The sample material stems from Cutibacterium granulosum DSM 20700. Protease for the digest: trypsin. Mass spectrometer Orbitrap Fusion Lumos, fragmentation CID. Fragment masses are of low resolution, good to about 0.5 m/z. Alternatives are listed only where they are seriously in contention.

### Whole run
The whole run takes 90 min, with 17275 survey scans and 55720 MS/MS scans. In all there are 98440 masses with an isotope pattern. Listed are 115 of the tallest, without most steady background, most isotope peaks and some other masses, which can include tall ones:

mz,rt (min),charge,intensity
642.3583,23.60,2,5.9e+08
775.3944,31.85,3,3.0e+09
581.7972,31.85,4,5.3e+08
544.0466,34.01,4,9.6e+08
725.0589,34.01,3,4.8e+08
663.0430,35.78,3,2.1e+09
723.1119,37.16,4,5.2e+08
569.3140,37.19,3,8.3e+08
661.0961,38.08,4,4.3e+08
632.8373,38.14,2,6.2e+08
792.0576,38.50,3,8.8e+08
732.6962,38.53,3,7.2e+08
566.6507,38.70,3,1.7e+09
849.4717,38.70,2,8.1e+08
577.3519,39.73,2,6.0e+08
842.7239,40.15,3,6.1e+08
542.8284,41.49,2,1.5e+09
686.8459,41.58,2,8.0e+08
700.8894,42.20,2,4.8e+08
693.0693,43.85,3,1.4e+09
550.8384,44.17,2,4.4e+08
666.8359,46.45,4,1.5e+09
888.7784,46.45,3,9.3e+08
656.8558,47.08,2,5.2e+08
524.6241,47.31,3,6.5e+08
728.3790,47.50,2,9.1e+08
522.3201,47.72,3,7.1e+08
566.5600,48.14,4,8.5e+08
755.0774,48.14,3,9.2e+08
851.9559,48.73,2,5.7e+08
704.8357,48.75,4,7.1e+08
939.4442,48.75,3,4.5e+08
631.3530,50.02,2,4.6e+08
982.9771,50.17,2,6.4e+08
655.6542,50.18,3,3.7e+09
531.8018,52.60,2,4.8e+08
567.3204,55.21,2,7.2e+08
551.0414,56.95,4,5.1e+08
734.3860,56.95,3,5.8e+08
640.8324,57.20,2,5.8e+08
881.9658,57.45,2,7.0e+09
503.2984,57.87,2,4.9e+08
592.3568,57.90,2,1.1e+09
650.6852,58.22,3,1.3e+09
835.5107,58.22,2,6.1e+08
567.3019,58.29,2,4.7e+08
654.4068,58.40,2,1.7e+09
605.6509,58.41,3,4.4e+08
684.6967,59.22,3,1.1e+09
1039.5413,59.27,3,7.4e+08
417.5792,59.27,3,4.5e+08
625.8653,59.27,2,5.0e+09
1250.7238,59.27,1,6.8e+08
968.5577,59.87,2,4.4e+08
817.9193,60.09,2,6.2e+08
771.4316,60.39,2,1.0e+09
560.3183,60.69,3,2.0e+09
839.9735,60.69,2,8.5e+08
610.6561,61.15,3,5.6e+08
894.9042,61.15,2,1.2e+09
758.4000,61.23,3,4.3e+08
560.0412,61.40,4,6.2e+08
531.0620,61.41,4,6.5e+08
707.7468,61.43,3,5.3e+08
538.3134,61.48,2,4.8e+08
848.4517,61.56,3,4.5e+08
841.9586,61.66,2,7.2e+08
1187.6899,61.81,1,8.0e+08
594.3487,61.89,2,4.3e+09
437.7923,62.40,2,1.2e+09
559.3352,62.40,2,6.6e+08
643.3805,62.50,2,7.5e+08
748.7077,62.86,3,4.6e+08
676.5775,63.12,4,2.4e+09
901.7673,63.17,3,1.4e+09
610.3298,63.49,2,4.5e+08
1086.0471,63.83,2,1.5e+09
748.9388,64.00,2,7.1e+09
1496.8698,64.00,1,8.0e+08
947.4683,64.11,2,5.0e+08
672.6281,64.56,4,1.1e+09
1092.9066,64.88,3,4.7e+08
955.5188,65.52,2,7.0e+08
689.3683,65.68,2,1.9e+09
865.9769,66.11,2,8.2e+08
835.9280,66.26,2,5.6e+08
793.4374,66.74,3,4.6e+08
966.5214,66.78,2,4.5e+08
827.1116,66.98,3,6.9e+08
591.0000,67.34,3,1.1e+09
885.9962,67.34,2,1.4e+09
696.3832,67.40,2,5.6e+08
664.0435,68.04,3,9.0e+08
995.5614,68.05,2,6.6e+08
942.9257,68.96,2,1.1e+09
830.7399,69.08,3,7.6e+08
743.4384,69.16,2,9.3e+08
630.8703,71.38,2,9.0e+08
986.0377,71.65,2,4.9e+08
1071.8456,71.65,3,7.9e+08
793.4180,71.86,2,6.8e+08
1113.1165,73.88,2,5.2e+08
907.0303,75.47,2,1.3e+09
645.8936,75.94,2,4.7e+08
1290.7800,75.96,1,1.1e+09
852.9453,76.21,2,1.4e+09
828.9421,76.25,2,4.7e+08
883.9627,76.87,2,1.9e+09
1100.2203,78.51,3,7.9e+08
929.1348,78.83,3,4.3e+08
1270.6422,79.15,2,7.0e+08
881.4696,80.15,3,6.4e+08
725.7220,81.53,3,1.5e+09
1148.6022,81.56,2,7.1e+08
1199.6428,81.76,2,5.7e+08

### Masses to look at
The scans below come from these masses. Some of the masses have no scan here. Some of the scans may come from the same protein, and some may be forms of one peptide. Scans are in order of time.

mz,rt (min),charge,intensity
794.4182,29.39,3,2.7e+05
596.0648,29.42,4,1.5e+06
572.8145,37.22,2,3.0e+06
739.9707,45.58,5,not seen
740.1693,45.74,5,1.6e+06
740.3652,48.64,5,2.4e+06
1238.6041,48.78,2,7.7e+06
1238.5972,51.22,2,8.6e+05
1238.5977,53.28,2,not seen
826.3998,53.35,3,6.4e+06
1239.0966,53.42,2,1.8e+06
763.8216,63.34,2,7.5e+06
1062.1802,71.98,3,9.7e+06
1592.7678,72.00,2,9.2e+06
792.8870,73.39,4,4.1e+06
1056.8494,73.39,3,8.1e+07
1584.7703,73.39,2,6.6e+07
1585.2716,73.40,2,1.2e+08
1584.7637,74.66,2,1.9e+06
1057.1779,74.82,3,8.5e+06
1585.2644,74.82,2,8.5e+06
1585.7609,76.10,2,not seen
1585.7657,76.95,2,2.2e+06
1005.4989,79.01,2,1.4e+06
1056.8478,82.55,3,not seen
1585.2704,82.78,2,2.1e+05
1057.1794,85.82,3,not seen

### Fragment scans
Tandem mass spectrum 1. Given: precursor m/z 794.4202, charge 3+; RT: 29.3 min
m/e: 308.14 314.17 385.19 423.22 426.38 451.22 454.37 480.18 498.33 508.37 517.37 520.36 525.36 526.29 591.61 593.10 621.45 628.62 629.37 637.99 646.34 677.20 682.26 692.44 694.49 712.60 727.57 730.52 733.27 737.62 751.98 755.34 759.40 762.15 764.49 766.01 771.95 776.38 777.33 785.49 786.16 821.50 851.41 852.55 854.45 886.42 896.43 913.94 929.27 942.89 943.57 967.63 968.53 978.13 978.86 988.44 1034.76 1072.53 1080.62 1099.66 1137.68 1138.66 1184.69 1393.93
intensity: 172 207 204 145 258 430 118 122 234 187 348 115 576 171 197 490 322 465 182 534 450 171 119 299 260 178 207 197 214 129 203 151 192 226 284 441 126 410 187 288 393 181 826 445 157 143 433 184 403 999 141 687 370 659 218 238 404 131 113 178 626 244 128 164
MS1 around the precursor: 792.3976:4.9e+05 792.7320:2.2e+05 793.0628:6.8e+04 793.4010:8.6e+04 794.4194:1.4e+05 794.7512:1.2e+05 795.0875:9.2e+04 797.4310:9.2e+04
Annotated peaks: 525.36 y(4)+; 851.41 y(7)+; 426.38 y(7)++; 988.44 y(8)+; 1184.69 y(10)+; 593.10 y(10)++; 628.62 y(11)++; 692.44 y(12)++; 764.49 y(14)++; 913.94 y(17)++; 942.89 y(18)++; 978.13 y(19)++; 1034.76 y(20)++; 733.27 y(21)+++; 314.17 b(3)+; 498.33 b(5)+; 854.45 b(9)+; 1393.93 b(15)+; 766.01 b(16)++; 929.27 b(19)++; 526.29 y(4)+ 13C; 852.55 y(7)+ 13C
First choice: AIELAGGELGSKAPVHPNDHVNR (confidence 99%)

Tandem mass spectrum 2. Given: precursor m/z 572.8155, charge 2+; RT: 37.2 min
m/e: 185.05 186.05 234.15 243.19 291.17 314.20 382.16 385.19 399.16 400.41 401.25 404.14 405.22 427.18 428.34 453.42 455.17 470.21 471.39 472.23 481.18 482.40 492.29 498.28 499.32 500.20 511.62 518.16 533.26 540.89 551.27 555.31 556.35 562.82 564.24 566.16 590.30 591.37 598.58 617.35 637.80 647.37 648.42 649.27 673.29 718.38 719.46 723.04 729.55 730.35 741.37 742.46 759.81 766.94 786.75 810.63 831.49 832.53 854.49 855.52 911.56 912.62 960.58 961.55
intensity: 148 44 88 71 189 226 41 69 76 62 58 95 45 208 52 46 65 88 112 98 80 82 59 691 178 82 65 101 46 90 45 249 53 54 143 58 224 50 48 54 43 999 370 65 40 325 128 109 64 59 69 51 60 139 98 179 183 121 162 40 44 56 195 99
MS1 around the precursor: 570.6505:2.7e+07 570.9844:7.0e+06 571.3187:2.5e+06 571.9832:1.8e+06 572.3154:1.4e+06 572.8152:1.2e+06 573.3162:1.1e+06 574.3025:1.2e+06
Against scan 1, this peptide measures about 1236.62 Da lighter. Recurring here: that scan's b(3)+, b(5)+ and b(9)+.
Annotated peaks: 234.15 y(2)+; 291.17 y(3)+; 404.14 y(4)+; 533.26 y(5)+; 590.30 y(6)+; 647.37 y(7)+; 718.38 y(8)+; 831.49 y(9)+; 960.58 y(10)+; 185.05 b(2)+; 314.20 b(3)+; 427.18 b(4)+; 498.28 b(5)+; 555.31 b(6)+; 741.37 b(8)+; 854.49 b(9)+; 911.56 b(10)+; 470.21 a(5)+; 428.34 b(4)+ 13C; 499.32 b(5)+ 13C; 556.35 b(6)+ 13C; 591.37 y(6)+ 13C; 648.42 y(7)+ 13C; 719.46 y(8)+ 13C; 832.53 y(9)+ 13C; 855.52 b(9)+ 13C; 961.55 y(10)+ 13C
First choice: AIELAGGELGSK (confidence 99%)

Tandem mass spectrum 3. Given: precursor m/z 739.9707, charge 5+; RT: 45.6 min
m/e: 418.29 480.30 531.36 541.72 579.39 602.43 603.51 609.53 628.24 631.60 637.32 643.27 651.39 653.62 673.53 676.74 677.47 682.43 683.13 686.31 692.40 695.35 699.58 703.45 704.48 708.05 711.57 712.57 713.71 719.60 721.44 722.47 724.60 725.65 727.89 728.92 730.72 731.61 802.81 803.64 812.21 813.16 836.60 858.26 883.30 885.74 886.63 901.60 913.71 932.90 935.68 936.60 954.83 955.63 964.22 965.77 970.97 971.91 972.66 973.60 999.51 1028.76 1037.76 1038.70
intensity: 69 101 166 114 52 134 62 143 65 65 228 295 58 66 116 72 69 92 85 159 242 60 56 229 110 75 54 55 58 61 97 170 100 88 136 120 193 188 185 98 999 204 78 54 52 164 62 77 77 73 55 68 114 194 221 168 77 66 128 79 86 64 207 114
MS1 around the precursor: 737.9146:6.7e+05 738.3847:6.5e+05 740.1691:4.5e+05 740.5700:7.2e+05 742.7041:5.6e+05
Annotated peaks: 418.29 y(3)+; 531.36 y(4)+; 602.43 y(5)+; 703.45 y(6)+; 901.60 y(8)+; 972.66 y(9)+; 677.47 y(12)++; 812.21 y(15)++; 885.74 y(16)++; 913.71 b(17)++; 964.22 b(18)++; 1037.76 b(19)++; 603.51 y(5)+ 13C; 704.48 y(6)+ 13C; 973.60 y(9)+ 13C
First choice: APVHPNDHVNRGQSSNDTFPTAMHIAVVTAINER (confidence 90%)

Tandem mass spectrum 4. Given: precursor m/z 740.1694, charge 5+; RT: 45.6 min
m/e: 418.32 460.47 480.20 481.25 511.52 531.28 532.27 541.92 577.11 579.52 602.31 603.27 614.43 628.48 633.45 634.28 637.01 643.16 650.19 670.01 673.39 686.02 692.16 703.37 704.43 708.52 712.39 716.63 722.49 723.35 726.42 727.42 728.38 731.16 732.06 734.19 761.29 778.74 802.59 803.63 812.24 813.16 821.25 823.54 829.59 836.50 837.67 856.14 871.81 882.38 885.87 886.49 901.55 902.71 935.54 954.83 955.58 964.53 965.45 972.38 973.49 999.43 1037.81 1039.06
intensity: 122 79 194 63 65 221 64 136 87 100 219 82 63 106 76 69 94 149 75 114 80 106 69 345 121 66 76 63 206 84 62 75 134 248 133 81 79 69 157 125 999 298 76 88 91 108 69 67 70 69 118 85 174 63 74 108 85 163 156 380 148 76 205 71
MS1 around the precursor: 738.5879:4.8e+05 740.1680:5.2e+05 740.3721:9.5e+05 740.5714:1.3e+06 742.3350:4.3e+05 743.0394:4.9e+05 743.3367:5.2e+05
Annotated peaks: 418.32 y(3)+; 531.28 y(4)+; 602.31 y(5)+; 703.37 y(6)+; 802.59 y(7)+; 901.55 y(8)+; 972.38 y(9)+; 812.24 y(15)++; 731.16 b(7)+; 541.92 b(10)++; 712.39 b(13)++; 964.53 b(18)++; 532.27 y(4)+ 13C; 603.27 y(5)+ 13C; 704.43 y(6)+ 13C; 732.06 b(7)+ 13C; 902.71 y(8)+ 13C; 973.49 y(9)+ 13C
First choice: APVHPNDHVN(deam)RGQSSNDTFPTAMHIAVVTAINER (confidence 30%); APVHPN(deam)DHVNRGQSSNDTFPTAMHIAVVTAINER (confidence 25%); APVHPNDHVNRGQSSNDTFPTAMHIAVVTAINER isolated at M+1 (confidence 20%); APVHPNDHVNRGQSSN(deam)DTFPTAMHIAVVTAINER (confidence 5%); another sequence or form (confidence 20%)

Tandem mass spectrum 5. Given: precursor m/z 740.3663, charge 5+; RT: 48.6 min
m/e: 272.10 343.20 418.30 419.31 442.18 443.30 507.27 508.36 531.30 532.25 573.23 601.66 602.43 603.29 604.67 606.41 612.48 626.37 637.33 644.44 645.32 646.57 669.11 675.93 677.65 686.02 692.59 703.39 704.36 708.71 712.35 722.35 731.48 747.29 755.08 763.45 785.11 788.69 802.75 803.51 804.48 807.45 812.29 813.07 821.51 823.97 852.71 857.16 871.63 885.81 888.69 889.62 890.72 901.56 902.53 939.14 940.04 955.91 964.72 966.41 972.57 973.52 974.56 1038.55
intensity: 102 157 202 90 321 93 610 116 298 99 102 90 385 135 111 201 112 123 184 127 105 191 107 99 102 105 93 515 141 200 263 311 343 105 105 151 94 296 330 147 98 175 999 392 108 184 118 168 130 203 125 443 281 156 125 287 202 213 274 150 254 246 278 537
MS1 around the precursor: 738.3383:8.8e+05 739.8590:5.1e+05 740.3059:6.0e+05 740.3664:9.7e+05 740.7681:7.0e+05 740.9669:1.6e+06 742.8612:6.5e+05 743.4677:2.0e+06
Annotated peaks: 418.30 y(3)+; 531.30 y(4)+; 602.43 y(5)+; 703.39 y(6)+; 802.75 y(7)+; 901.56 y(8)+; 972.57 y(9)+; 677.65 y(12)++; 812.29 y(15)++; 885.81 y(16)++; 731.48 b(7)+; 964.72 b(18)++; 532.25 y(4)+ 13C; 603.29 y(5)+ 13C; 704.36 y(6)+ 13C
First choice: APVHPNDHVN(deam)RGQSSNDTFPTAMHIAVVTAINER isolated at M+1 (confidence 30%); APVHPNDHVN(deam)RGQSSN(deam)DTFPTAMHIAVVTAINER (confidence 15%); APVHPNDHVNRGQ(deam)SSN(deam)DTFPTAMHIAVVTAINER (confidence 10%); APVHPNDHVNRGQ(deam)SSNDTFPTAMHIAVVTAINER isolated at M+1 (confidence 10%); another sequence or form (confidence 35%)

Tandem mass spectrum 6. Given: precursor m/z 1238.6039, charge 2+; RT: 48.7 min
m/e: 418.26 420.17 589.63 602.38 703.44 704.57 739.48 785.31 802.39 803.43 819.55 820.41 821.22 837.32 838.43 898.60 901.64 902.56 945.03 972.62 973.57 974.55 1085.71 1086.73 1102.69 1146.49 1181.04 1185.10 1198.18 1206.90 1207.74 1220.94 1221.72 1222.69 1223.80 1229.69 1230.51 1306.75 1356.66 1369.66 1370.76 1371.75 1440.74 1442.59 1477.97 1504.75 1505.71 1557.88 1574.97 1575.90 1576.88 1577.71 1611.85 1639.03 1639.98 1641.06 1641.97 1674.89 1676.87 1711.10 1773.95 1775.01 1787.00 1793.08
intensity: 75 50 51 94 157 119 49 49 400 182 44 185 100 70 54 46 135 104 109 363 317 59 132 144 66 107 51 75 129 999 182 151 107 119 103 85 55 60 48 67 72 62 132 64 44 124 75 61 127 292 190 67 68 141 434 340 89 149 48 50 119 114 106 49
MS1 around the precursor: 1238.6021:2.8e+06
Compared with scan 3, this peptide measures about 1219.62 Da lighter. The peaks in common include scan 3's y(3)+, y(5)+, y(6)+, y(8)+ and y(9)+.
Annotated peaks: 418.26 y(3)+; 602.38 y(5)+; 703.44 y(6)+; 802.39 y(7)+; 901.64 y(8)+; 972.62 y(9)+; 1085.71 y(10)+; 1222.69 y(11)+; 1369.66 y(12)+; 1440.74 y(13)+; 1639.03 y(15)+; 1102.69 y(20)++; 1146.49 y(21)++; 1504.75 b(14)+; 1575.90 b(15)+; 1674.89 b(16)+; 1773.95 b(17)+; 820.41 b(8)-H2O+; 1557.88 b(15)-H2O+; 1229.69 precursor-H2O++; 803.43 y(7)+ 13C; 821.22 b(8)-H2O+ 13C; 1223.80 y(11)+ 13C; 1370.76 y(12)+ 13C; 1505.71 b(14)+ 13C; 1576.88 b(15)+ 13C; 1775.01 b(17)+ 13C
First choice: GQSSN(deam)DTFPTAM(ox)HIAVVTAINER (confidence 85%); another sequence or form (confidence 15%)

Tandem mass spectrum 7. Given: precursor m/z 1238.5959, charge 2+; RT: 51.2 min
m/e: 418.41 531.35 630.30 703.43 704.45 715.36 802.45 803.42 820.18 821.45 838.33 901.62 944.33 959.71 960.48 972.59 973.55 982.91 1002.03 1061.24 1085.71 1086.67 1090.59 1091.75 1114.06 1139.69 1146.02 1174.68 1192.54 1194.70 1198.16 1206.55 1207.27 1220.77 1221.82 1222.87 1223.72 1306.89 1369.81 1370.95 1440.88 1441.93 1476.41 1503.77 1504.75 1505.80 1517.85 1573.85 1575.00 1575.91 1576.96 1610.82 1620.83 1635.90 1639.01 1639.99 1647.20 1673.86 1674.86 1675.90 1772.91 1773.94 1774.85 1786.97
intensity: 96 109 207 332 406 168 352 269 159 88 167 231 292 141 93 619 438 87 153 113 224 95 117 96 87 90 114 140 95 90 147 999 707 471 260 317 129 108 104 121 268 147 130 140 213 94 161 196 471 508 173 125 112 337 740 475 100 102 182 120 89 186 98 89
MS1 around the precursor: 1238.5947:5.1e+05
Annotated peaks: 418.41 y(3)+; 531.35 y(4)+; 703.43 y(6)+; 802.45 y(7)+; 901.62 y(8)+; 972.59 y(9)+; 1085.71 y(10)+; 1222.87 y(11)+; 1369.81 y(12)+; 1440.88 y(13)+; 1639.01 y(15)+; 820.18 y(15)++; 944.33 y(17)++; 838.33 b(8)+; 1504.75 b(14)+; 1575.91 b(15)+; 1674.86 b(16)+; 1773.94 b(17)+; 821.45 b(8)-NH3+; 1090.59 b(11)-NH3+; 973.55 y(9)+ 13C; 1086.67 y(10)+ 13C; 1091.75 b(11)-NH3+ 13C; 1223.72 y(11)+ 13C; 1441.93 y(13)+ 13C; 1505.80 b(14)+ 13C; 1576.96 b(15)+ 13C; 1639.99 y(15)+ 13C; 1675.90 b(16)+ 13C; 1774.85 b(17)+ 13C
First choice: GQSSN(deam)DTFPTAM(ox)HIAVVTAINER (confidence 45%); GQ(deam)SSNDTFPTAM(ox)HIAVVTAINER (confidence 10%); another sequence or form (confidence 45%)

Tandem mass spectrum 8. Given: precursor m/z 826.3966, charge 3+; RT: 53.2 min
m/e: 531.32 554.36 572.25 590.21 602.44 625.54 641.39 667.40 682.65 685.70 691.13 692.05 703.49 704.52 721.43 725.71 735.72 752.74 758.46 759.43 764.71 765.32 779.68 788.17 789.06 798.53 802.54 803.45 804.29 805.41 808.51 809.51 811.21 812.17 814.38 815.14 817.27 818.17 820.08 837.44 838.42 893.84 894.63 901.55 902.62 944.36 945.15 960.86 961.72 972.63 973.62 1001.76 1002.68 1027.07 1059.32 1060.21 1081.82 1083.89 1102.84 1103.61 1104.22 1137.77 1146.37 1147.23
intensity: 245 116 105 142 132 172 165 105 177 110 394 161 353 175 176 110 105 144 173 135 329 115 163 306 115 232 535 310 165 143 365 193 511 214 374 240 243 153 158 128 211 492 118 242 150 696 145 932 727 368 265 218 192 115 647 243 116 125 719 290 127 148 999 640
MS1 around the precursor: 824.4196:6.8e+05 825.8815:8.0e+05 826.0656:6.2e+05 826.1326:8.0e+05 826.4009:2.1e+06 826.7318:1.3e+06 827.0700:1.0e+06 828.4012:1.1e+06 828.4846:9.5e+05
Annotated peaks: 531.32 y(4)+; 602.44 y(5)+; 703.49 y(6)+; 802.54 y(7)+; 901.55 y(8)+; 972.63 y(9)+; 685.70 y(12)++; 893.84 y(16)++; 944.36 y(17)++; 1001.76 y(18)++; 1059.32 y(19)++; 1102.84 y(20)++; 1146.37 y(21)++; 764.71 y(21)+++; 590.21 b(6)+; 838.42 b(8)+; 554.36 b(11)++; 572.25 b(6)-H2O+; 704.52 y(6)+ 13C; 803.45 y(7)+ 13C; 902.62 y(8)+ 13C
First choice: GQSSN(deam)DTFPTAM(ox)HIAVVTAINER isolated at M+1 (confidence 90%)

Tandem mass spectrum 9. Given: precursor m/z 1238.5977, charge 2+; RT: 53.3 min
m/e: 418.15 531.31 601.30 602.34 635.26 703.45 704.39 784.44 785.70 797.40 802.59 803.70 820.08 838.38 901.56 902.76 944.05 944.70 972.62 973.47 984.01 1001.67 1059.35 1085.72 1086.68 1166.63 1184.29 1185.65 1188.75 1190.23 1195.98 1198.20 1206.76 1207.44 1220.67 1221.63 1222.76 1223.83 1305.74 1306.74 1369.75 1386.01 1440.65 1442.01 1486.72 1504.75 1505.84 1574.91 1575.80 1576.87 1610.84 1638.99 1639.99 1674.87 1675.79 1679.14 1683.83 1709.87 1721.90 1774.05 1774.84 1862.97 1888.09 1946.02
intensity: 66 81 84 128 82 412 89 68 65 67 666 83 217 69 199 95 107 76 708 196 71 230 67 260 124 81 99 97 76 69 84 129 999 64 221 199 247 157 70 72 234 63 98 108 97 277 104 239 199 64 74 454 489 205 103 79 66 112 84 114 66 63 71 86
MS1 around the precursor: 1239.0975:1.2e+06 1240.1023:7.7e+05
Same precursor as scan 6, but 5 min later. The peaks in common include that scan's y(6)+, y(7)+, y(8)+, y(9)+, y(10)+, y(11)+, y(12)+ and y(15)+.
Annotated peaks: 418.15 y(3)+; 531.31 y(4)+; 602.34 y(5)+; 703.45 y(6)+; 802.59 y(7)+; 901.56 y(8)+; 972.62 y(9)+; 1085.72 y(10)+; 1222.76 y(11)+; 1369.75 y(12)+; 1638.99 y(15)+; 820.08 y(15)++; 944.05 y(17)++; 1001.67 y(18)++; 1059.35 y(19)++; 838.38 b(8)+; 1504.75 b(14)+; 1575.80 b(15)+; 1674.87 b(16)+; 1946.02 b(19)+; 784.44 y(7)-H2O+; 1486.72 b(14)-H2O+; 704.39 y(6)+ 13C; 803.70 y(7)+ 13C; 902.76 y(8)+ 13C; 973.47 y(9)+ 13C; 1086.68 y(10)+ 13C; 1223.83 y(11)+ 13C; 1505.84 b(14)+ 13C; 1576.87 b(15)+ 13C; 1639.99 y(15)+ 13C; 1675.79 b(16)+ 13C
First choice: GQSSN(deam)DTFPTAM(ox)HIAVVTAINER (confidence 80%); GQ(deam)SSNDTFPTAM(ox)HIAVVTAINER (confidence 15%)

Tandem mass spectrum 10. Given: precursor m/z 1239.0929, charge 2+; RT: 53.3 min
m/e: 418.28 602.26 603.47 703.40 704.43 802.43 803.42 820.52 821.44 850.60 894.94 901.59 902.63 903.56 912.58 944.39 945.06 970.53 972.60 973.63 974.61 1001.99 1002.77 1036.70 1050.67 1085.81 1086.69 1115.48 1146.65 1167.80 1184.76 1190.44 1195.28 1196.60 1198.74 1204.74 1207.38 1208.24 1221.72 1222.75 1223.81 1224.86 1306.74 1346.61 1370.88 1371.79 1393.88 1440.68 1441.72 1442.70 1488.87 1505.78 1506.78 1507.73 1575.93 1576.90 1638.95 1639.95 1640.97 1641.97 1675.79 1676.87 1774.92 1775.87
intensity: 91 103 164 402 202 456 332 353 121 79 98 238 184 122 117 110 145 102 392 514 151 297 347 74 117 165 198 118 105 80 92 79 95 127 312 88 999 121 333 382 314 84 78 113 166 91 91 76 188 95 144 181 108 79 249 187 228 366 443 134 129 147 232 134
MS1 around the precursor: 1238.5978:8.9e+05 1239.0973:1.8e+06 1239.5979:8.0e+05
Compared with scan 6, this peptide measures about 0.98 Da heavier. Recurring here: that scan's y(6)+, y(7)+, y(8)+, y(9)+, y(10)+, y(11)+, y(13)+ and y(15)+.
Annotated peaks: 418.28 y(3)+; 602.26 y(5)+; 703.40 y(6)+; 802.43 y(7)+; 901.59 y(8)+; 972.60 y(9)+; 1085.81 y(10)+; 1222.75 y(11)+; 1440.68 y(13)+; 1638.95 y(15)+; 1505.78 b(14)+; 1675.79 b(16)+; 1774.92 b(17)+; 1204.74 y(11)-H2O+; 704.43 y(6)+ 13C; 1223.81 y(11)+ 13C; 1506.78 b(14)+ 13C; 1676.87 b(16)+ 13C; 1775.87 b(17)+ 13C
First choice: GQ(deam)SSN(deam)DTFPTAM(ox)HIAVVTAINER (confidence 80%); GQSSN(deam)DTFPTAM(ox)HIAVVTAIN(deam)ER (confidence 15%)

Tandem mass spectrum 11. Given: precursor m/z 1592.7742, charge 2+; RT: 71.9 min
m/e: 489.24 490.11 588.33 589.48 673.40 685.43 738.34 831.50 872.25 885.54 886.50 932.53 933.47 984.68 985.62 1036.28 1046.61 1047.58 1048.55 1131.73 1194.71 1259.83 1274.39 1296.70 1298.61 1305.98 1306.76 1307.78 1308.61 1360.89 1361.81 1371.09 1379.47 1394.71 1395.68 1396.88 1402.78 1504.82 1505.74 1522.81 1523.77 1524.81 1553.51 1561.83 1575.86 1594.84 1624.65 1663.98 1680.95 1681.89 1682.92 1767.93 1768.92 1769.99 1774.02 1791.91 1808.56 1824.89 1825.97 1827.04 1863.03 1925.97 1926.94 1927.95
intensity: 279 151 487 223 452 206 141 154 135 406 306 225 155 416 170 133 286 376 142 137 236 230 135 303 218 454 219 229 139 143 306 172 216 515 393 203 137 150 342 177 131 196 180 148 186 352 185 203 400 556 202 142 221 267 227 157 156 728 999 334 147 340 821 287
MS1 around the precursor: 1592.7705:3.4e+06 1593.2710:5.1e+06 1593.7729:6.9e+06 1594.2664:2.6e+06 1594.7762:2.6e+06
Annotated peaks: 489.24 y(4)+; 588.33 y(5)+; 831.50 y(7)+; 932.53 y(8)+; 1046.61 y(9)+; 1307.78 y(11)+; 1394.71 y(12)+; 1522.81 y(13)+; 1680.95 y(15)+; 1767.93 y(16)+; 1824.89 y(17)+; 1925.97 y(18)+; 673.40 b(6)+; 885.54 b(8)+; 984.68 b(9)+; 1131.73 b(10)+; 1259.83 b(11)+; 1360.89 b(12)+; 1504.82 b(14)+; 1561.83 b(15)+; 1505.74 y(13)-NH3+; 1774.02 b(17)-NH3+; 589.48 y(5)+ 13C; 933.47 y(8)+ 13C; 985.62 b(9)+ 13C; 1308.61 y(11)+ 13C; 1395.68 y(12)+ 13C; 1523.77 y(13)+ 13C; 1825.97 y(17)+ 13C
First choice: LDAEFPLVVFQTGSGTQSNM(ox)NTNEVISNR (confidence 99%)

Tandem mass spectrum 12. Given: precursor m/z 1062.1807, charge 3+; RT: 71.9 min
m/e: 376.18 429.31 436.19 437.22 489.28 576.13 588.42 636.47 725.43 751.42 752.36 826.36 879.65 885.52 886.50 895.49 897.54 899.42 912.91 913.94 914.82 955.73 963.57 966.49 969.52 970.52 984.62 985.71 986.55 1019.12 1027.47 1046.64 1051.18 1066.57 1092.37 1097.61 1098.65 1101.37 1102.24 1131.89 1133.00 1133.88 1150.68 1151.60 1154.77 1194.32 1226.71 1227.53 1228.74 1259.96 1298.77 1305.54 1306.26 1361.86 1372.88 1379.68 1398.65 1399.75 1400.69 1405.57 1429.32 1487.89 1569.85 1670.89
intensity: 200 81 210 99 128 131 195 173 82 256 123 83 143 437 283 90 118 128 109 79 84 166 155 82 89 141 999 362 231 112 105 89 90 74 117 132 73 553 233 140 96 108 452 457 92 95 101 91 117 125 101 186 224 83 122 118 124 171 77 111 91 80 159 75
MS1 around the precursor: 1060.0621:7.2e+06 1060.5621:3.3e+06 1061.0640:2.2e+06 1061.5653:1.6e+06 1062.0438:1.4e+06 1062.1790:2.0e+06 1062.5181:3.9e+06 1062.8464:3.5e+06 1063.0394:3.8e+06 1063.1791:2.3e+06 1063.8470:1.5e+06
The same neutral mass as scan 11, at another charge and at about the same time. The peaks in common include scan 11's b(8)+, b(9)+, y(4)+, y(5)+ and y(9)+.
Annotated peaks: 376.18 y(3)+; 489.28 y(4)+; 588.42 y(5)+; 1046.64 y(9)+; 912.91 y(17)++; 963.57 y(18)++; 1027.47 y(19)++; 1101.37 y(20)++; 1150.68 y(21)++; 1305.54 y(24)++; 429.31 b(4)+; 885.52 b(8)+; 984.62 b(9)+; 1405.57 b(26)++; 1399.75 b(13)-H2O+; 886.50 b(8)+ 13C; 985.71 b(9)+ 13C
First choice: LDAEFPLVVFQTGSGTQSNM(ox)NTNEVISNR (confidence 90%)

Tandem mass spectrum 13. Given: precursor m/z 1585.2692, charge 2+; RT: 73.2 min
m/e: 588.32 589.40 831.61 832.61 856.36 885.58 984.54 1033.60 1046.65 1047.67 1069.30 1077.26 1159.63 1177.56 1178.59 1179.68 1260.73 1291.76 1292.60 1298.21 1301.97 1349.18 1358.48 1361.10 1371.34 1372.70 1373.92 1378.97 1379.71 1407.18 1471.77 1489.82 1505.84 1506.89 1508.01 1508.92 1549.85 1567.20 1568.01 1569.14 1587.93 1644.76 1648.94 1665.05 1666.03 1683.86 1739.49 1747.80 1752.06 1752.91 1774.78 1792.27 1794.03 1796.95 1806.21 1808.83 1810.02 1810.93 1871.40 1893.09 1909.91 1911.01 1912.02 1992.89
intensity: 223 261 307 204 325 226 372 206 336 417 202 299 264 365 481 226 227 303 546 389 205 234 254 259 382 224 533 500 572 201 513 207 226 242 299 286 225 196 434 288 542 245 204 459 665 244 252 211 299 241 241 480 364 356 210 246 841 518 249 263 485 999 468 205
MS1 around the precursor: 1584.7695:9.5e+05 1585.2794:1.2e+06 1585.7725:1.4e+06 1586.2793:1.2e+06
Annotated peaks: 588.32 y(5)+; 831.61 y(7)+; 1046.65 y(9)+; 1177.56 y(10)+; 1291.76 y(11)+; 1378.97 y(12)+; 1506.89 y(13)+; 1665.05 y(15)+; 1752.06 y(16)+; 1808.83 y(17)+; 1909.91 y(18)+; 1371.34 y(25)++; 885.58 b(8)+; 984.54 b(9)+; 1260.73 b(11)+; 1505.84 b(14)+; 1992.89 b(19)+; 1159.63 y(10)-H2O+; 1489.82 y(13)-NH3+; 832.61 y(7)+ 13C; 1752.91 y(16)+ 13C
First choice: LDAEFPLVVFQ(deam)TGSGTQSNMNTNEVISNR (confidence 45%); LDAEFPLVVFQTGSGTQSN(deam)MNTNEVISNR (confidence 20%); LDAEFPLVVFQTGSGTQSNMNTNEVISNR isolated at M+1 (confidence 10%); LDAEFPLVVFQTGSGTQSNMN(deam)TNEVISNR (confidence 5%); another sequence or form (confidence 20%)

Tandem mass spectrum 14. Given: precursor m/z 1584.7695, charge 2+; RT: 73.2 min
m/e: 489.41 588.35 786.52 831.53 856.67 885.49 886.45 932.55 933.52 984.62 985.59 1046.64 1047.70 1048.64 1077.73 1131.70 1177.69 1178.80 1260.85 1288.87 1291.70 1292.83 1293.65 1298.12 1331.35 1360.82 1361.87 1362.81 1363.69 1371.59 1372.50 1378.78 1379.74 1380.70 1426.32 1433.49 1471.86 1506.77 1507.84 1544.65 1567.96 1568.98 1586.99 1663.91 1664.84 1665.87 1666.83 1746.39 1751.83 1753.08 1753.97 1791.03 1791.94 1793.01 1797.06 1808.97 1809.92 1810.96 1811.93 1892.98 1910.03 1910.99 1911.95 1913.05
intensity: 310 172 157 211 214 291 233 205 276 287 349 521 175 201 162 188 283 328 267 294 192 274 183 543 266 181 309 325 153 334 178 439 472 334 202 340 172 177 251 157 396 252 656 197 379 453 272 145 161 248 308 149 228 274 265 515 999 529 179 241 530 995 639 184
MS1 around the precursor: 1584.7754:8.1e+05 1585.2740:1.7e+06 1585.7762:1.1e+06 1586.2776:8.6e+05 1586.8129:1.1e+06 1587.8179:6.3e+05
Compared with scan 12, this peptide measures about 16.00 Da lighter. Shared peaks include that scan's b(8)+, b(9)+, y(4)+, y(5)+ and y(9)+.
Annotated peaks: 489.41 y(4)+; 588.35 y(5)+; 831.53 y(7)+; 932.55 y(8)+; 1046.64 y(9)+; 1177.69 y(10)+; 1291.70 y(11)+; 1378.78 y(12)+; 1506.77 y(13)+; 1664.84 y(15)+; 1751.83 y(16)+; 1808.97 y(17)+; 1910.03 y(18)+; 786.52 b(7)+; 885.49 b(8)+; 984.62 b(9)+; 1131.70 b(10)+; 1360.82 b(12)+; 1791.03 b(17)+; 1791.94 y(17)-NH3+; 1892.98 y(18)-NH3+; 1426.32 y(26)-H2O++; 1047.70 y(9)+ 13C; 1379.74 y(12)+ 13C; 1665.87 y(15)+ 13C; 1793.01 y(17)-NH3+ 13C
First choice: LDAEFPLVVFQTGSGTQSNMNTNEVISNR (confidence 99%)

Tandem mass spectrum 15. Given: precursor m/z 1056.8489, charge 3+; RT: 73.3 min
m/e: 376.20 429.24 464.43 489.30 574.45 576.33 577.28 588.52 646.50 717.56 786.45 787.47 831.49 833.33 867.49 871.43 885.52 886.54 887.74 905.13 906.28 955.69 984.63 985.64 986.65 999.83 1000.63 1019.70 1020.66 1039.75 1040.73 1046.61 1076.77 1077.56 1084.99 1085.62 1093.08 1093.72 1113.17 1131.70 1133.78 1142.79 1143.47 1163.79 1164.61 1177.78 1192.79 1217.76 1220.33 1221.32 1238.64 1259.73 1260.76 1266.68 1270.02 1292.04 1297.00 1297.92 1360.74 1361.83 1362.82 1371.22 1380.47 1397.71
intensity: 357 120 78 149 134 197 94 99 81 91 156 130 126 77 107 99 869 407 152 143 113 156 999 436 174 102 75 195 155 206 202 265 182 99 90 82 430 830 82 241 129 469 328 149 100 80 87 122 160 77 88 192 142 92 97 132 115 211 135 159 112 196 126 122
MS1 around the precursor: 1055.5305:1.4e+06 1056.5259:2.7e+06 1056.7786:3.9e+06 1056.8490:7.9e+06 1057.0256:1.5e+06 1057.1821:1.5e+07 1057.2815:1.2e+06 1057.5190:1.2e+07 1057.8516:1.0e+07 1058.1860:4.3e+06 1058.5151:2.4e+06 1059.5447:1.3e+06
The same neutral mass as scan 14, at another charge and at about the same time. Recurring here: scan 14's b(8)+, b(9)+, b(10)+, b(12)+, y(4)+, y(5)+, y(7)+ and y(9)+.
Annotated peaks: 376.20 y(3)+; 489.30 y(4)+; 588.52 y(5)+; 717.56 y(6)+; 831.49 y(7)+; 1046.61 y(9)+; 646.50 y(11)++; 833.33 y(15)++; 905.13 y(17)++; 955.69 y(18)++; 1019.70 y(19)++; 1093.08 y(20)++; 1142.79 y(21)++; 429.24 b(4)+; 576.33 b(5)+; 786.45 b(7)+; 885.52 b(8)+; 984.63 b(9)+; 1131.70 b(10)+; 1259.73 b(11)+; 1360.74 b(12)+; 1217.76 b(23)-H2O++; 867.49 b(8)-H2O+ or y(16)-H2O++; 577.28 b(5)+ 13C; 886.54 b(8)+ 13C; 985.64 b(9)+ 13C; 1260.76 b(11)+ 13C
First choice: LDAEFPLVVFQTGSGTQSNMNTNEVISNR (confidence 99%)

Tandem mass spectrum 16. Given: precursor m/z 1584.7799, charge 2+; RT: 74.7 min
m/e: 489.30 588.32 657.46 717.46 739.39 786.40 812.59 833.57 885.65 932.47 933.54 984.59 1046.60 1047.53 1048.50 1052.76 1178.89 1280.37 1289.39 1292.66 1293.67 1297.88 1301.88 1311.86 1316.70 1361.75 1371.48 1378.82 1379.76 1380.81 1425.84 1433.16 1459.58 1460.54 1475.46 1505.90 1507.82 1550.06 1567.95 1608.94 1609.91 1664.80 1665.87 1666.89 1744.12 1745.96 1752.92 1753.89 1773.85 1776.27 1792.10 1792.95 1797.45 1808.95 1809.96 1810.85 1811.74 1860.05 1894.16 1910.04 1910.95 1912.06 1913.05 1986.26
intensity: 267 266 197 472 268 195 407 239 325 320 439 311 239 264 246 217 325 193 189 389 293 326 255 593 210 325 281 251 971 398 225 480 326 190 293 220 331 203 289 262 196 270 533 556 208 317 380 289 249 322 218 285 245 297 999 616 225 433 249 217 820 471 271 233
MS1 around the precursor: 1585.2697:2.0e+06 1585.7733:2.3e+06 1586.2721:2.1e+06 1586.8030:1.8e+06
Same neutral mass as scan 15, at another charge. Shared peaks include scan 15's b(7)+, b(8)+, b(9)+, y(4)+, y(5)+, y(6)+ and y(9)+.
Annotated peaks: 489.30 y(4)+; 588.32 y(5)+; 717.46 y(6)+; 932.47 y(8)+; 1046.60 y(9)+; 1378.82 y(12)+; 1664.80 y(15)+; 1808.95 y(17)+; 1910.04 y(18)+; 786.40 b(7)+; 885.65 b(8)+; 984.59 b(9)+; 1773.85 b(17)-NH3+; 1860.05 b(18)-H2O+
First choice: LDAEFPLVVFQTGSGTQSNMNTNEVISNR (confidence 90%)

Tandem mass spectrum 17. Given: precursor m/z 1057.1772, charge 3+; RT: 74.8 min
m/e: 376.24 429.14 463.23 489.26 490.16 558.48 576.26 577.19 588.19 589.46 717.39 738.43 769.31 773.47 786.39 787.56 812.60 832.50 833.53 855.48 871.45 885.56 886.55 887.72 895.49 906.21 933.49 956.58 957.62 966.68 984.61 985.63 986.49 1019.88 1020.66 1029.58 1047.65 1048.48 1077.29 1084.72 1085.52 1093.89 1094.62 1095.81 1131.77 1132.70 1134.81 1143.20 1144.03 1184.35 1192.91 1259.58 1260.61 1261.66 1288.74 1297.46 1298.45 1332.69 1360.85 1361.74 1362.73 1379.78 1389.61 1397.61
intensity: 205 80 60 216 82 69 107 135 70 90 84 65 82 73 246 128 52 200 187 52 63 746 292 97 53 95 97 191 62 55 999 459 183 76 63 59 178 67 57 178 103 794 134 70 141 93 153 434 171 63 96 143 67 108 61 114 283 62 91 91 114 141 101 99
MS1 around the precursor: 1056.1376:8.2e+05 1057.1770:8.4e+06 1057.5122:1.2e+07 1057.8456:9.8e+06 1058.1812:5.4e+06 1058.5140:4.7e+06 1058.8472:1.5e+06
Against scan 16, the neutral mass is about 0.96 Da heavier. Shared peaks include that scan's b(7)+, b(8)+, b(9)+, y(4)+ and y(6)+.
Annotated peaks: 376.24 y(3)+; 489.26 y(4)+; 717.39 y(6)+; 832.50 y(7)+; 933.49 y(8)+; 1047.65 y(9)+; 1379.78 y(12)+; 1093.89 y(20)++; 1143.20 y(21)++; 1192.91 y(22)++; 429.14 b(4)+; 576.26 b(5)+; 786.39 b(7)+; 885.56 b(8)+; 984.61 b(9)+; 1131.77 b(10)+; 1259.58 b(11)+; 1360.85 b(12)+; 1397.61 b(26)++; 1029.58 y(9)-H2O+; 1361.74 y(12)-H2O+; 1084.72 y(20)-H2O++; 1288.74 y(24)-H2O++; 558.48 b(5)-H2O+; 966.68 b(9)-H2O+; 490.16 y(4)+ 13C; 787.56 b(7)+ 13C; 886.55 b(8)+ 13C; 985.63 b(9)+ 13C; 1048.48 y(9)+ 13C; 1132.70 b(10)+ 13C; 1260.61 b(11)+ 13C
First choice: LDAEFPLVVFQTGSGTQSNMNTN(deam)EVISNR (confidence 95%)

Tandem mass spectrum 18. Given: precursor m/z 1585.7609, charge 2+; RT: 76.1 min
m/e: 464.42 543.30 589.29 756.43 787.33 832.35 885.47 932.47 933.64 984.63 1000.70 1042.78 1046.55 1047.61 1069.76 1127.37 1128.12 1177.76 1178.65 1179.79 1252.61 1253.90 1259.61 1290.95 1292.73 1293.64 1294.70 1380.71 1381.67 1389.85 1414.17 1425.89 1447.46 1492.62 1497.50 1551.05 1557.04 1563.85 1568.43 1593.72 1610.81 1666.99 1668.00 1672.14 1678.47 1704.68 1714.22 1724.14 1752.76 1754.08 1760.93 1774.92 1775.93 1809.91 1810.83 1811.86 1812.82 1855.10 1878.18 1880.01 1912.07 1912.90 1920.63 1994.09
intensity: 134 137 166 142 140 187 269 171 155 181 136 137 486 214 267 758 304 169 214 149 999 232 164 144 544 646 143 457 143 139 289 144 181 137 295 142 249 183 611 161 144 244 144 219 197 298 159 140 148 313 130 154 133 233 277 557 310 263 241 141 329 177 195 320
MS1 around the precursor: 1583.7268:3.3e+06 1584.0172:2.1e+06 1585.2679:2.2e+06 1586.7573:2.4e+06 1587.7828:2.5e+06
Against scan 17, this peptide measures about 1.00 Da heavier. The peaks in common include scan 17's b(8)+, b(9)+, b(11)+ and y(7)+.
Annotated peaks: 589.29 y(5)+; 832.35 y(7)+; 1178.65 y(10)+; 1293.64 y(11)+; 1380.71 y(12)+; 1666.99 y(15)+; 1754.08 y(16)+; 1912.07 y(18)+; 885.47 b(8)+; 984.63 b(9)+; 1259.61 b(11)+; 1878.18 b(18)+; 1389.85 a(13)+; 1179.79 y(10)+ 13C; 1294.70 y(11)+ 13C; 1381.67 y(12)+ 13C; 1668.00 y(15)+ 13C; 1912.90 y(18)+ 13C
First choice: LDAEFPLVVFQTGSGTQSN(deam)MNTNEVISN(deam)R (confidence 55%); LDAEFPLVVFQTGSGTQSN(deam)MNTN(deam)EVISNR (confidence 10%); another sequence or form (confidence 35%)

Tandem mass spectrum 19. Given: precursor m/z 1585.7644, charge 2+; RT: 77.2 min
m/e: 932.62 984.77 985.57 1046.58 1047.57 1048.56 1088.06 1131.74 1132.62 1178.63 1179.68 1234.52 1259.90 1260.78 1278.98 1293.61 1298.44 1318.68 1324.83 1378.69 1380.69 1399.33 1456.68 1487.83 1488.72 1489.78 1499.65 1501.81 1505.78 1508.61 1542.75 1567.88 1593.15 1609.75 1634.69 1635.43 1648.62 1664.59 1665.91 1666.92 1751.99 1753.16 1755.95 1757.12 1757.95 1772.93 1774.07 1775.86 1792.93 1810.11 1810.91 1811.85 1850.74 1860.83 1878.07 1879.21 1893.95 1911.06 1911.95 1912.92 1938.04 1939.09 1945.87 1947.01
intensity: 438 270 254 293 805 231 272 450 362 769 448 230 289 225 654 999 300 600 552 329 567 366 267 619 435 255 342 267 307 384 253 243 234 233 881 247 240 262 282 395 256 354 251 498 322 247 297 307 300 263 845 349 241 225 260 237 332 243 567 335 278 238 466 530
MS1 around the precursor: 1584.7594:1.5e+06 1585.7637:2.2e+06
Relative to scan 17, this peptide measures about 1.00 Da heavier. Recurring here: scan 17's b(9)+, b(10)+, b(11)+ and y(9)+.
Annotated peaks: 932.62 y(8)+; 1047.57 y(9)+; 1178.63 y(10)+; 1293.61 y(11)+; 1380.69 y(12)+; 1508.61 y(13)+; 1609.75 y(14)+; 1666.92 y(15)+; 1810.91 y(17)+; 1911.95 y(18)+; 1298.44 y(24)++; 984.77 b(9)+; 1131.74 b(10)+; 1259.90 b(11)+; 1878.07 b(18)+; 1772.93 b(17)-H2O+; 1048.56 y(9)+ 13C; 1132.62 b(10)+ 13C; 1179.68 y(10)+ 13C; 1260.78 b(11)+ 13C; 1811.85 y(17)+ 13C; 1879.21 b(18)+ 13C; 1912.92 y(18)+ 13C
First choice: LDAEFPLVVFQTGSGTQSN(deam)MN(deam)TNEVISNR (confidence 60%); LDAEFPLVVFQTGSGTQSN(deam)MNTN(deam)EVISNR (confidence 10%); LDAEFPLVVFQTGSGTQSN(deam)MNTNEVISN(deam)R (confidence 5%); another sequence or form (confidence 25%)

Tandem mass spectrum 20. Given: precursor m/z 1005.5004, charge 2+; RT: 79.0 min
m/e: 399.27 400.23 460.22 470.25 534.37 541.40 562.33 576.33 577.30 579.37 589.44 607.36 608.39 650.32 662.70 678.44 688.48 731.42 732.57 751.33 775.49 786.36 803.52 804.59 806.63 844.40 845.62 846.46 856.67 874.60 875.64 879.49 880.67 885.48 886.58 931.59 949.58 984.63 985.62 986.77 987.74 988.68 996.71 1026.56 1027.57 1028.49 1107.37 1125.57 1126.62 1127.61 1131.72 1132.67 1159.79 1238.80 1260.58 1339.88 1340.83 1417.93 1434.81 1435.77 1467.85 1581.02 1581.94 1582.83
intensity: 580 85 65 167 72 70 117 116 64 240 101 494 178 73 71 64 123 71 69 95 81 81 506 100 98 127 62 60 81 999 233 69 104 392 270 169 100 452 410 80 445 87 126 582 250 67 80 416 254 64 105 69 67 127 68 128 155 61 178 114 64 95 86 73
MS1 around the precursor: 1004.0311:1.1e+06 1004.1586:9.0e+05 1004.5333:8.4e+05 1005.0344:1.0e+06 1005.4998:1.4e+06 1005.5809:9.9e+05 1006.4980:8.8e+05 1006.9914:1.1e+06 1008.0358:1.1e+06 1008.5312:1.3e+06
Compared with scan 14, the neutral mass is about 1158.54 Da lighter. Recurring here: that scan's b(7)+, b(8)+, b(9)+ and b(10)+. Shifted by that mass: that scan's y(17)+ to 650.32 (y(7)+ here), y(18)+ to 751.33 (y(8)+ here).
Annotated peaks: 650.32 y(7)+; 751.33 y(8)+; 879.49 y(9)+; 1026.56 y(10)+; 1125.57 y(11)+; 1434.81 y(14)+; 576.33 b(5)+; 786.36 b(7)+; 885.48 b(8)+; 984.63 b(9)+; 1131.72 b(10)+; 1417.93 b(13)+; 996.71 precursor-H2O++; 886.58 b(8)+ 13C; 1027.57 y(10)+ 13C; 1126.62 y(11)+ 13C; 1132.67 b(10)+ 13C; 1435.77 y(14)+ 13C
First choice: LDAEFPLVVFQTGSGTQSN (confidence 99%)

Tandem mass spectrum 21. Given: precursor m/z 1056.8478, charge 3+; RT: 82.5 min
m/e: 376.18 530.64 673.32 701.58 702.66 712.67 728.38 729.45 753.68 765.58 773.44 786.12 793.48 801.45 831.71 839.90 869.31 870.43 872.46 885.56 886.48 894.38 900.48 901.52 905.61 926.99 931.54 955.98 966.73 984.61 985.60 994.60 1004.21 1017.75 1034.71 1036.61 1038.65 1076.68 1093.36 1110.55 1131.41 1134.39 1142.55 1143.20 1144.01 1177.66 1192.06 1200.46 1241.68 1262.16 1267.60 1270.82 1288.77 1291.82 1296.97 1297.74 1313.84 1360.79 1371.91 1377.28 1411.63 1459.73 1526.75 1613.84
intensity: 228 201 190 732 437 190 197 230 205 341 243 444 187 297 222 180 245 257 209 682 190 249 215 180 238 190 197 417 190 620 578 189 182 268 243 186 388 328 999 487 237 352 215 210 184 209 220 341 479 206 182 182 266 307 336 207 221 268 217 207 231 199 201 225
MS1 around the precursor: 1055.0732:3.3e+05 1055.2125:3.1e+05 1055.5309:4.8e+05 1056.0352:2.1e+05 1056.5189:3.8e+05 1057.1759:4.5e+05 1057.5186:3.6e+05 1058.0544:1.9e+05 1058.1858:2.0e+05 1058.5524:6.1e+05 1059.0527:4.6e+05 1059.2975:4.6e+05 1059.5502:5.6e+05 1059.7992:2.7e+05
The same neutral mass as scan 14, at another charge, but 9 min later. Recurring here: scan 14's b(8)+, b(9)+, b(12)+ and y(10)+.
Annotated peaks: 376.18 y(3)+; 1177.66 y(10)+; 1093.36 y(20)++; 1142.55 y(21)++; 1192.06 y(22)++; 1296.97 y(24)++; 673.32 b(6)+; 885.56 b(8)+; 984.61 b(9)+; 1360.79 b(12)+; 1241.68 b(11)-H2O+; 886.48 b(8)+ 13C
First choice: LDAEFPLVVFQTGSGTQSNMNTNEVISNR (confidence 90%)

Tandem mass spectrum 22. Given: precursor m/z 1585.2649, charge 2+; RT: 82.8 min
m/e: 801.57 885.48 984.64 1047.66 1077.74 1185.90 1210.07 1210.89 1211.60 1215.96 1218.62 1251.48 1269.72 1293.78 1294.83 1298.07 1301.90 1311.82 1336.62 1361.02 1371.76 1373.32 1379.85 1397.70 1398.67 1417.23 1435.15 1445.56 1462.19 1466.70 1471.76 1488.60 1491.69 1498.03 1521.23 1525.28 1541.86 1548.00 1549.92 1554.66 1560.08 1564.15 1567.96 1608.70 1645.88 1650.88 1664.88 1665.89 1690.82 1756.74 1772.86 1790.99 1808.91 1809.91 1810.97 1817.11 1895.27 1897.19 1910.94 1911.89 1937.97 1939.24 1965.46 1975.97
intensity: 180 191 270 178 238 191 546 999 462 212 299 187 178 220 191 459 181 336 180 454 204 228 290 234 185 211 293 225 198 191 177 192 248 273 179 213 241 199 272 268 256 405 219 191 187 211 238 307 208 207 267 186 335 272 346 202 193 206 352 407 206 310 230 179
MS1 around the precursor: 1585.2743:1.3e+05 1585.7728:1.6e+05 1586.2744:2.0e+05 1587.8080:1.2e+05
Annotated peaks: 1047.66 y(9)+; 1379.85 y(12)+; 1608.70 y(14)+; 1665.89 y(15)+; 1809.91 y(17)+; 1910.94 y(18)+; 1298.07 y(24)++; 885.48 b(8)+; 984.64 b(9)+; 1790.99 b(17)+; 1645.88 b(16)-NH3+; 1810.97 y(17)+ 13C; 1911.89 y(18)+ 13C
First choice: LDAEFPLVVFQTGSGTQSNMNTN(deam)EVISNR (confidence 30%); LDAEFPLVVFQTGSGTQSNMN(deam)TNEVISNR (confidence 30%); LDAEFPLVVFQTGSGTQSNMNTNEVISN(deam)R (confidence 15%); LDAEFPLVVFQTGSGTQSN(deam)MNTNEVISNR (confidence 5%); another sequence or form (confidence 20%)

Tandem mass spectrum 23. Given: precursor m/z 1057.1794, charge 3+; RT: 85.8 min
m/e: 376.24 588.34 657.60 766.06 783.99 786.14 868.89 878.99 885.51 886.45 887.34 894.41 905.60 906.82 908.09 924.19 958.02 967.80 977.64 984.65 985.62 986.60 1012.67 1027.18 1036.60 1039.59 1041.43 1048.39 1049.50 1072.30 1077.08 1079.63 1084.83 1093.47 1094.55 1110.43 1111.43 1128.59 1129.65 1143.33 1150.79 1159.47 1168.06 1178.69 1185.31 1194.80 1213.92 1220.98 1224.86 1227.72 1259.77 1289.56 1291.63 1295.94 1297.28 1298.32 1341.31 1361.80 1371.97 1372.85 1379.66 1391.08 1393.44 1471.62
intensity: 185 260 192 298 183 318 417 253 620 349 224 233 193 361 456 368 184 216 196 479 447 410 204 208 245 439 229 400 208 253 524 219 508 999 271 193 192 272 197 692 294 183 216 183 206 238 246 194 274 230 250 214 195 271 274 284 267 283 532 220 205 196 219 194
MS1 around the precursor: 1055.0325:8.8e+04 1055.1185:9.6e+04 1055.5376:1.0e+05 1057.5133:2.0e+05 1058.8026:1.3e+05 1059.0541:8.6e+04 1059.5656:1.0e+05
Annotated peaks: 376.24 y(3)+; 588.34 y(5)+; 1178.69 y(10)+; 1379.66 y(12)+; 905.60 y(17)++; 1093.47 y(20)++; 1143.33 y(21)++; 1471.62 y(27)++; 885.51 b(8)+; 984.65 b(9)+; 1259.77 b(11)+; 1291.63 b(24)++; 1341.31 b(25)++; 886.45 b(8)+ 13C
First choice: LDAEFPLVVFQTGSGTQSNMN(deam)TNEVISNR (confidence 45%); LDAEFPLVVFQTGSGTQSNMNTN(deam)EVISNR (confidence 20%); LDAEFPLVVFQTGSGTQSN(deam)MNTNEVISNR (confidence 15%); another sequence or form (confidence 20%)

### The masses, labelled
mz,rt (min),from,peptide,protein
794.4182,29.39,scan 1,AIELAGGELGSKAPVHPNDHVNR,fumC
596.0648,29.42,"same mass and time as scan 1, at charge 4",AIELAGGELGSKAPVHPNDHVNR,fumC
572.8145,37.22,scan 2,AIELAGGELGSK,fumC
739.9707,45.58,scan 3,APVHPNDHVNRGQSSNDTFPTAMHIAVVTAINER,fumC
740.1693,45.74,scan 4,APVHPNDHVN(deam)RGQSSNDTFPTAMHIAVVTAINER (only a guess),"fumC, if the peptide is right"
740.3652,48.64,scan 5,APVHPNDHVN(deam)RGQSSNDTFPTAMHIAVVTAINER isolated at M+1 (only a guess),"fumC, if the peptide is right"
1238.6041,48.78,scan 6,GQSSN(deam)DTFPTAM(ox)HIAVVTAINER,fumC
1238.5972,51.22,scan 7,GQSSN(deam)DTFPTAM(ox)HIAVVTAINER (only a guess),"fumC, if the peptide is right"
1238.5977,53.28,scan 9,GQSSN(deam)DTFPTAM(ox)HIAVVTAINER (site uncertain),fumC
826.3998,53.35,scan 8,GQSSN(deam)DTFPTAM(ox)HIAVVTAINER isolated at M+1,fumC
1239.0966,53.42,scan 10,GQ(deam)SSN(deam)DTFPTAM(ox)HIAVVTAINER (site uncertain),fumC
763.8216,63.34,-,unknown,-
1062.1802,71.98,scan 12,LDAEFPLVVFQTGSGTQSNM(ox)NTNEVISNR,fumC
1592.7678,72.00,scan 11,LDAEFPLVVFQTGSGTQSNM(ox)NTNEVISNR,fumC
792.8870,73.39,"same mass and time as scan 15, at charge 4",LDAEFPLVVFQTGSGTQSNMNTNEVISNR,fumC
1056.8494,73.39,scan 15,LDAEFPLVVFQTGSGTQSNMNTNEVISNR,fumC
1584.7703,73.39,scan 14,LDAEFPLVVFQTGSGTQSNMNTNEVISNR,fumC
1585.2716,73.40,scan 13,LDAEFPLVVFQ(deam)TGSGTQSNMNTNEVISNR (only a guess),"fumC, if the peptide is right"
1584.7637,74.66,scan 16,LDAEFPLVVFQTGSGTQSNMNTNEVISNR,fumC
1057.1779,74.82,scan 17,LDAEFPLVVFQTGSGTQSNMNTN(deam)EVISNR,fumC
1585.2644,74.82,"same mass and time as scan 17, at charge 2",LDAEFPLVVFQTGSGTQSNMNTN(deam)EVISNR,fumC
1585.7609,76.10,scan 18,LDAEFPLVVFQTGSGTQSN(deam)MNTNEVISN(deam)R (uncertain),"fumC, if the peptide is right"
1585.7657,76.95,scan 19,LDAEFPLVVFQTGSGTQSN(deam)MN(deam)TNEVISNR (uncertain),"fumC, if the peptide is right"
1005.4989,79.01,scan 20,LDAEFPLVVFQTGSGTQSN,fumC
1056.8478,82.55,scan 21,LDAEFPLVVFQTGSGTQSNMNTNEVISNR,fumC
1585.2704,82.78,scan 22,LDAEFPLVVFQTGSGTQSNMNTN(deam)EVISNR (only a guess),"fumC, if the peptide is right"
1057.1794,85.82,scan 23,LDAEFPLVVFQTGSGTQSNMN(deam)TNEVISNR (site uncertain),fumC

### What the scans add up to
- Scans 1, 2, 3, 6, 8, 9, 10, 11, 12, 14, 15, 16, 17, 20, 21 and 23: 6 peptides of Fumarate hydratase class II (fumC, A0A9X5LTD8). These scans cover residues 87-161 of its 469 residues. Scans 4, 5, 7, 13, 18, 19 and 22 may belong here too.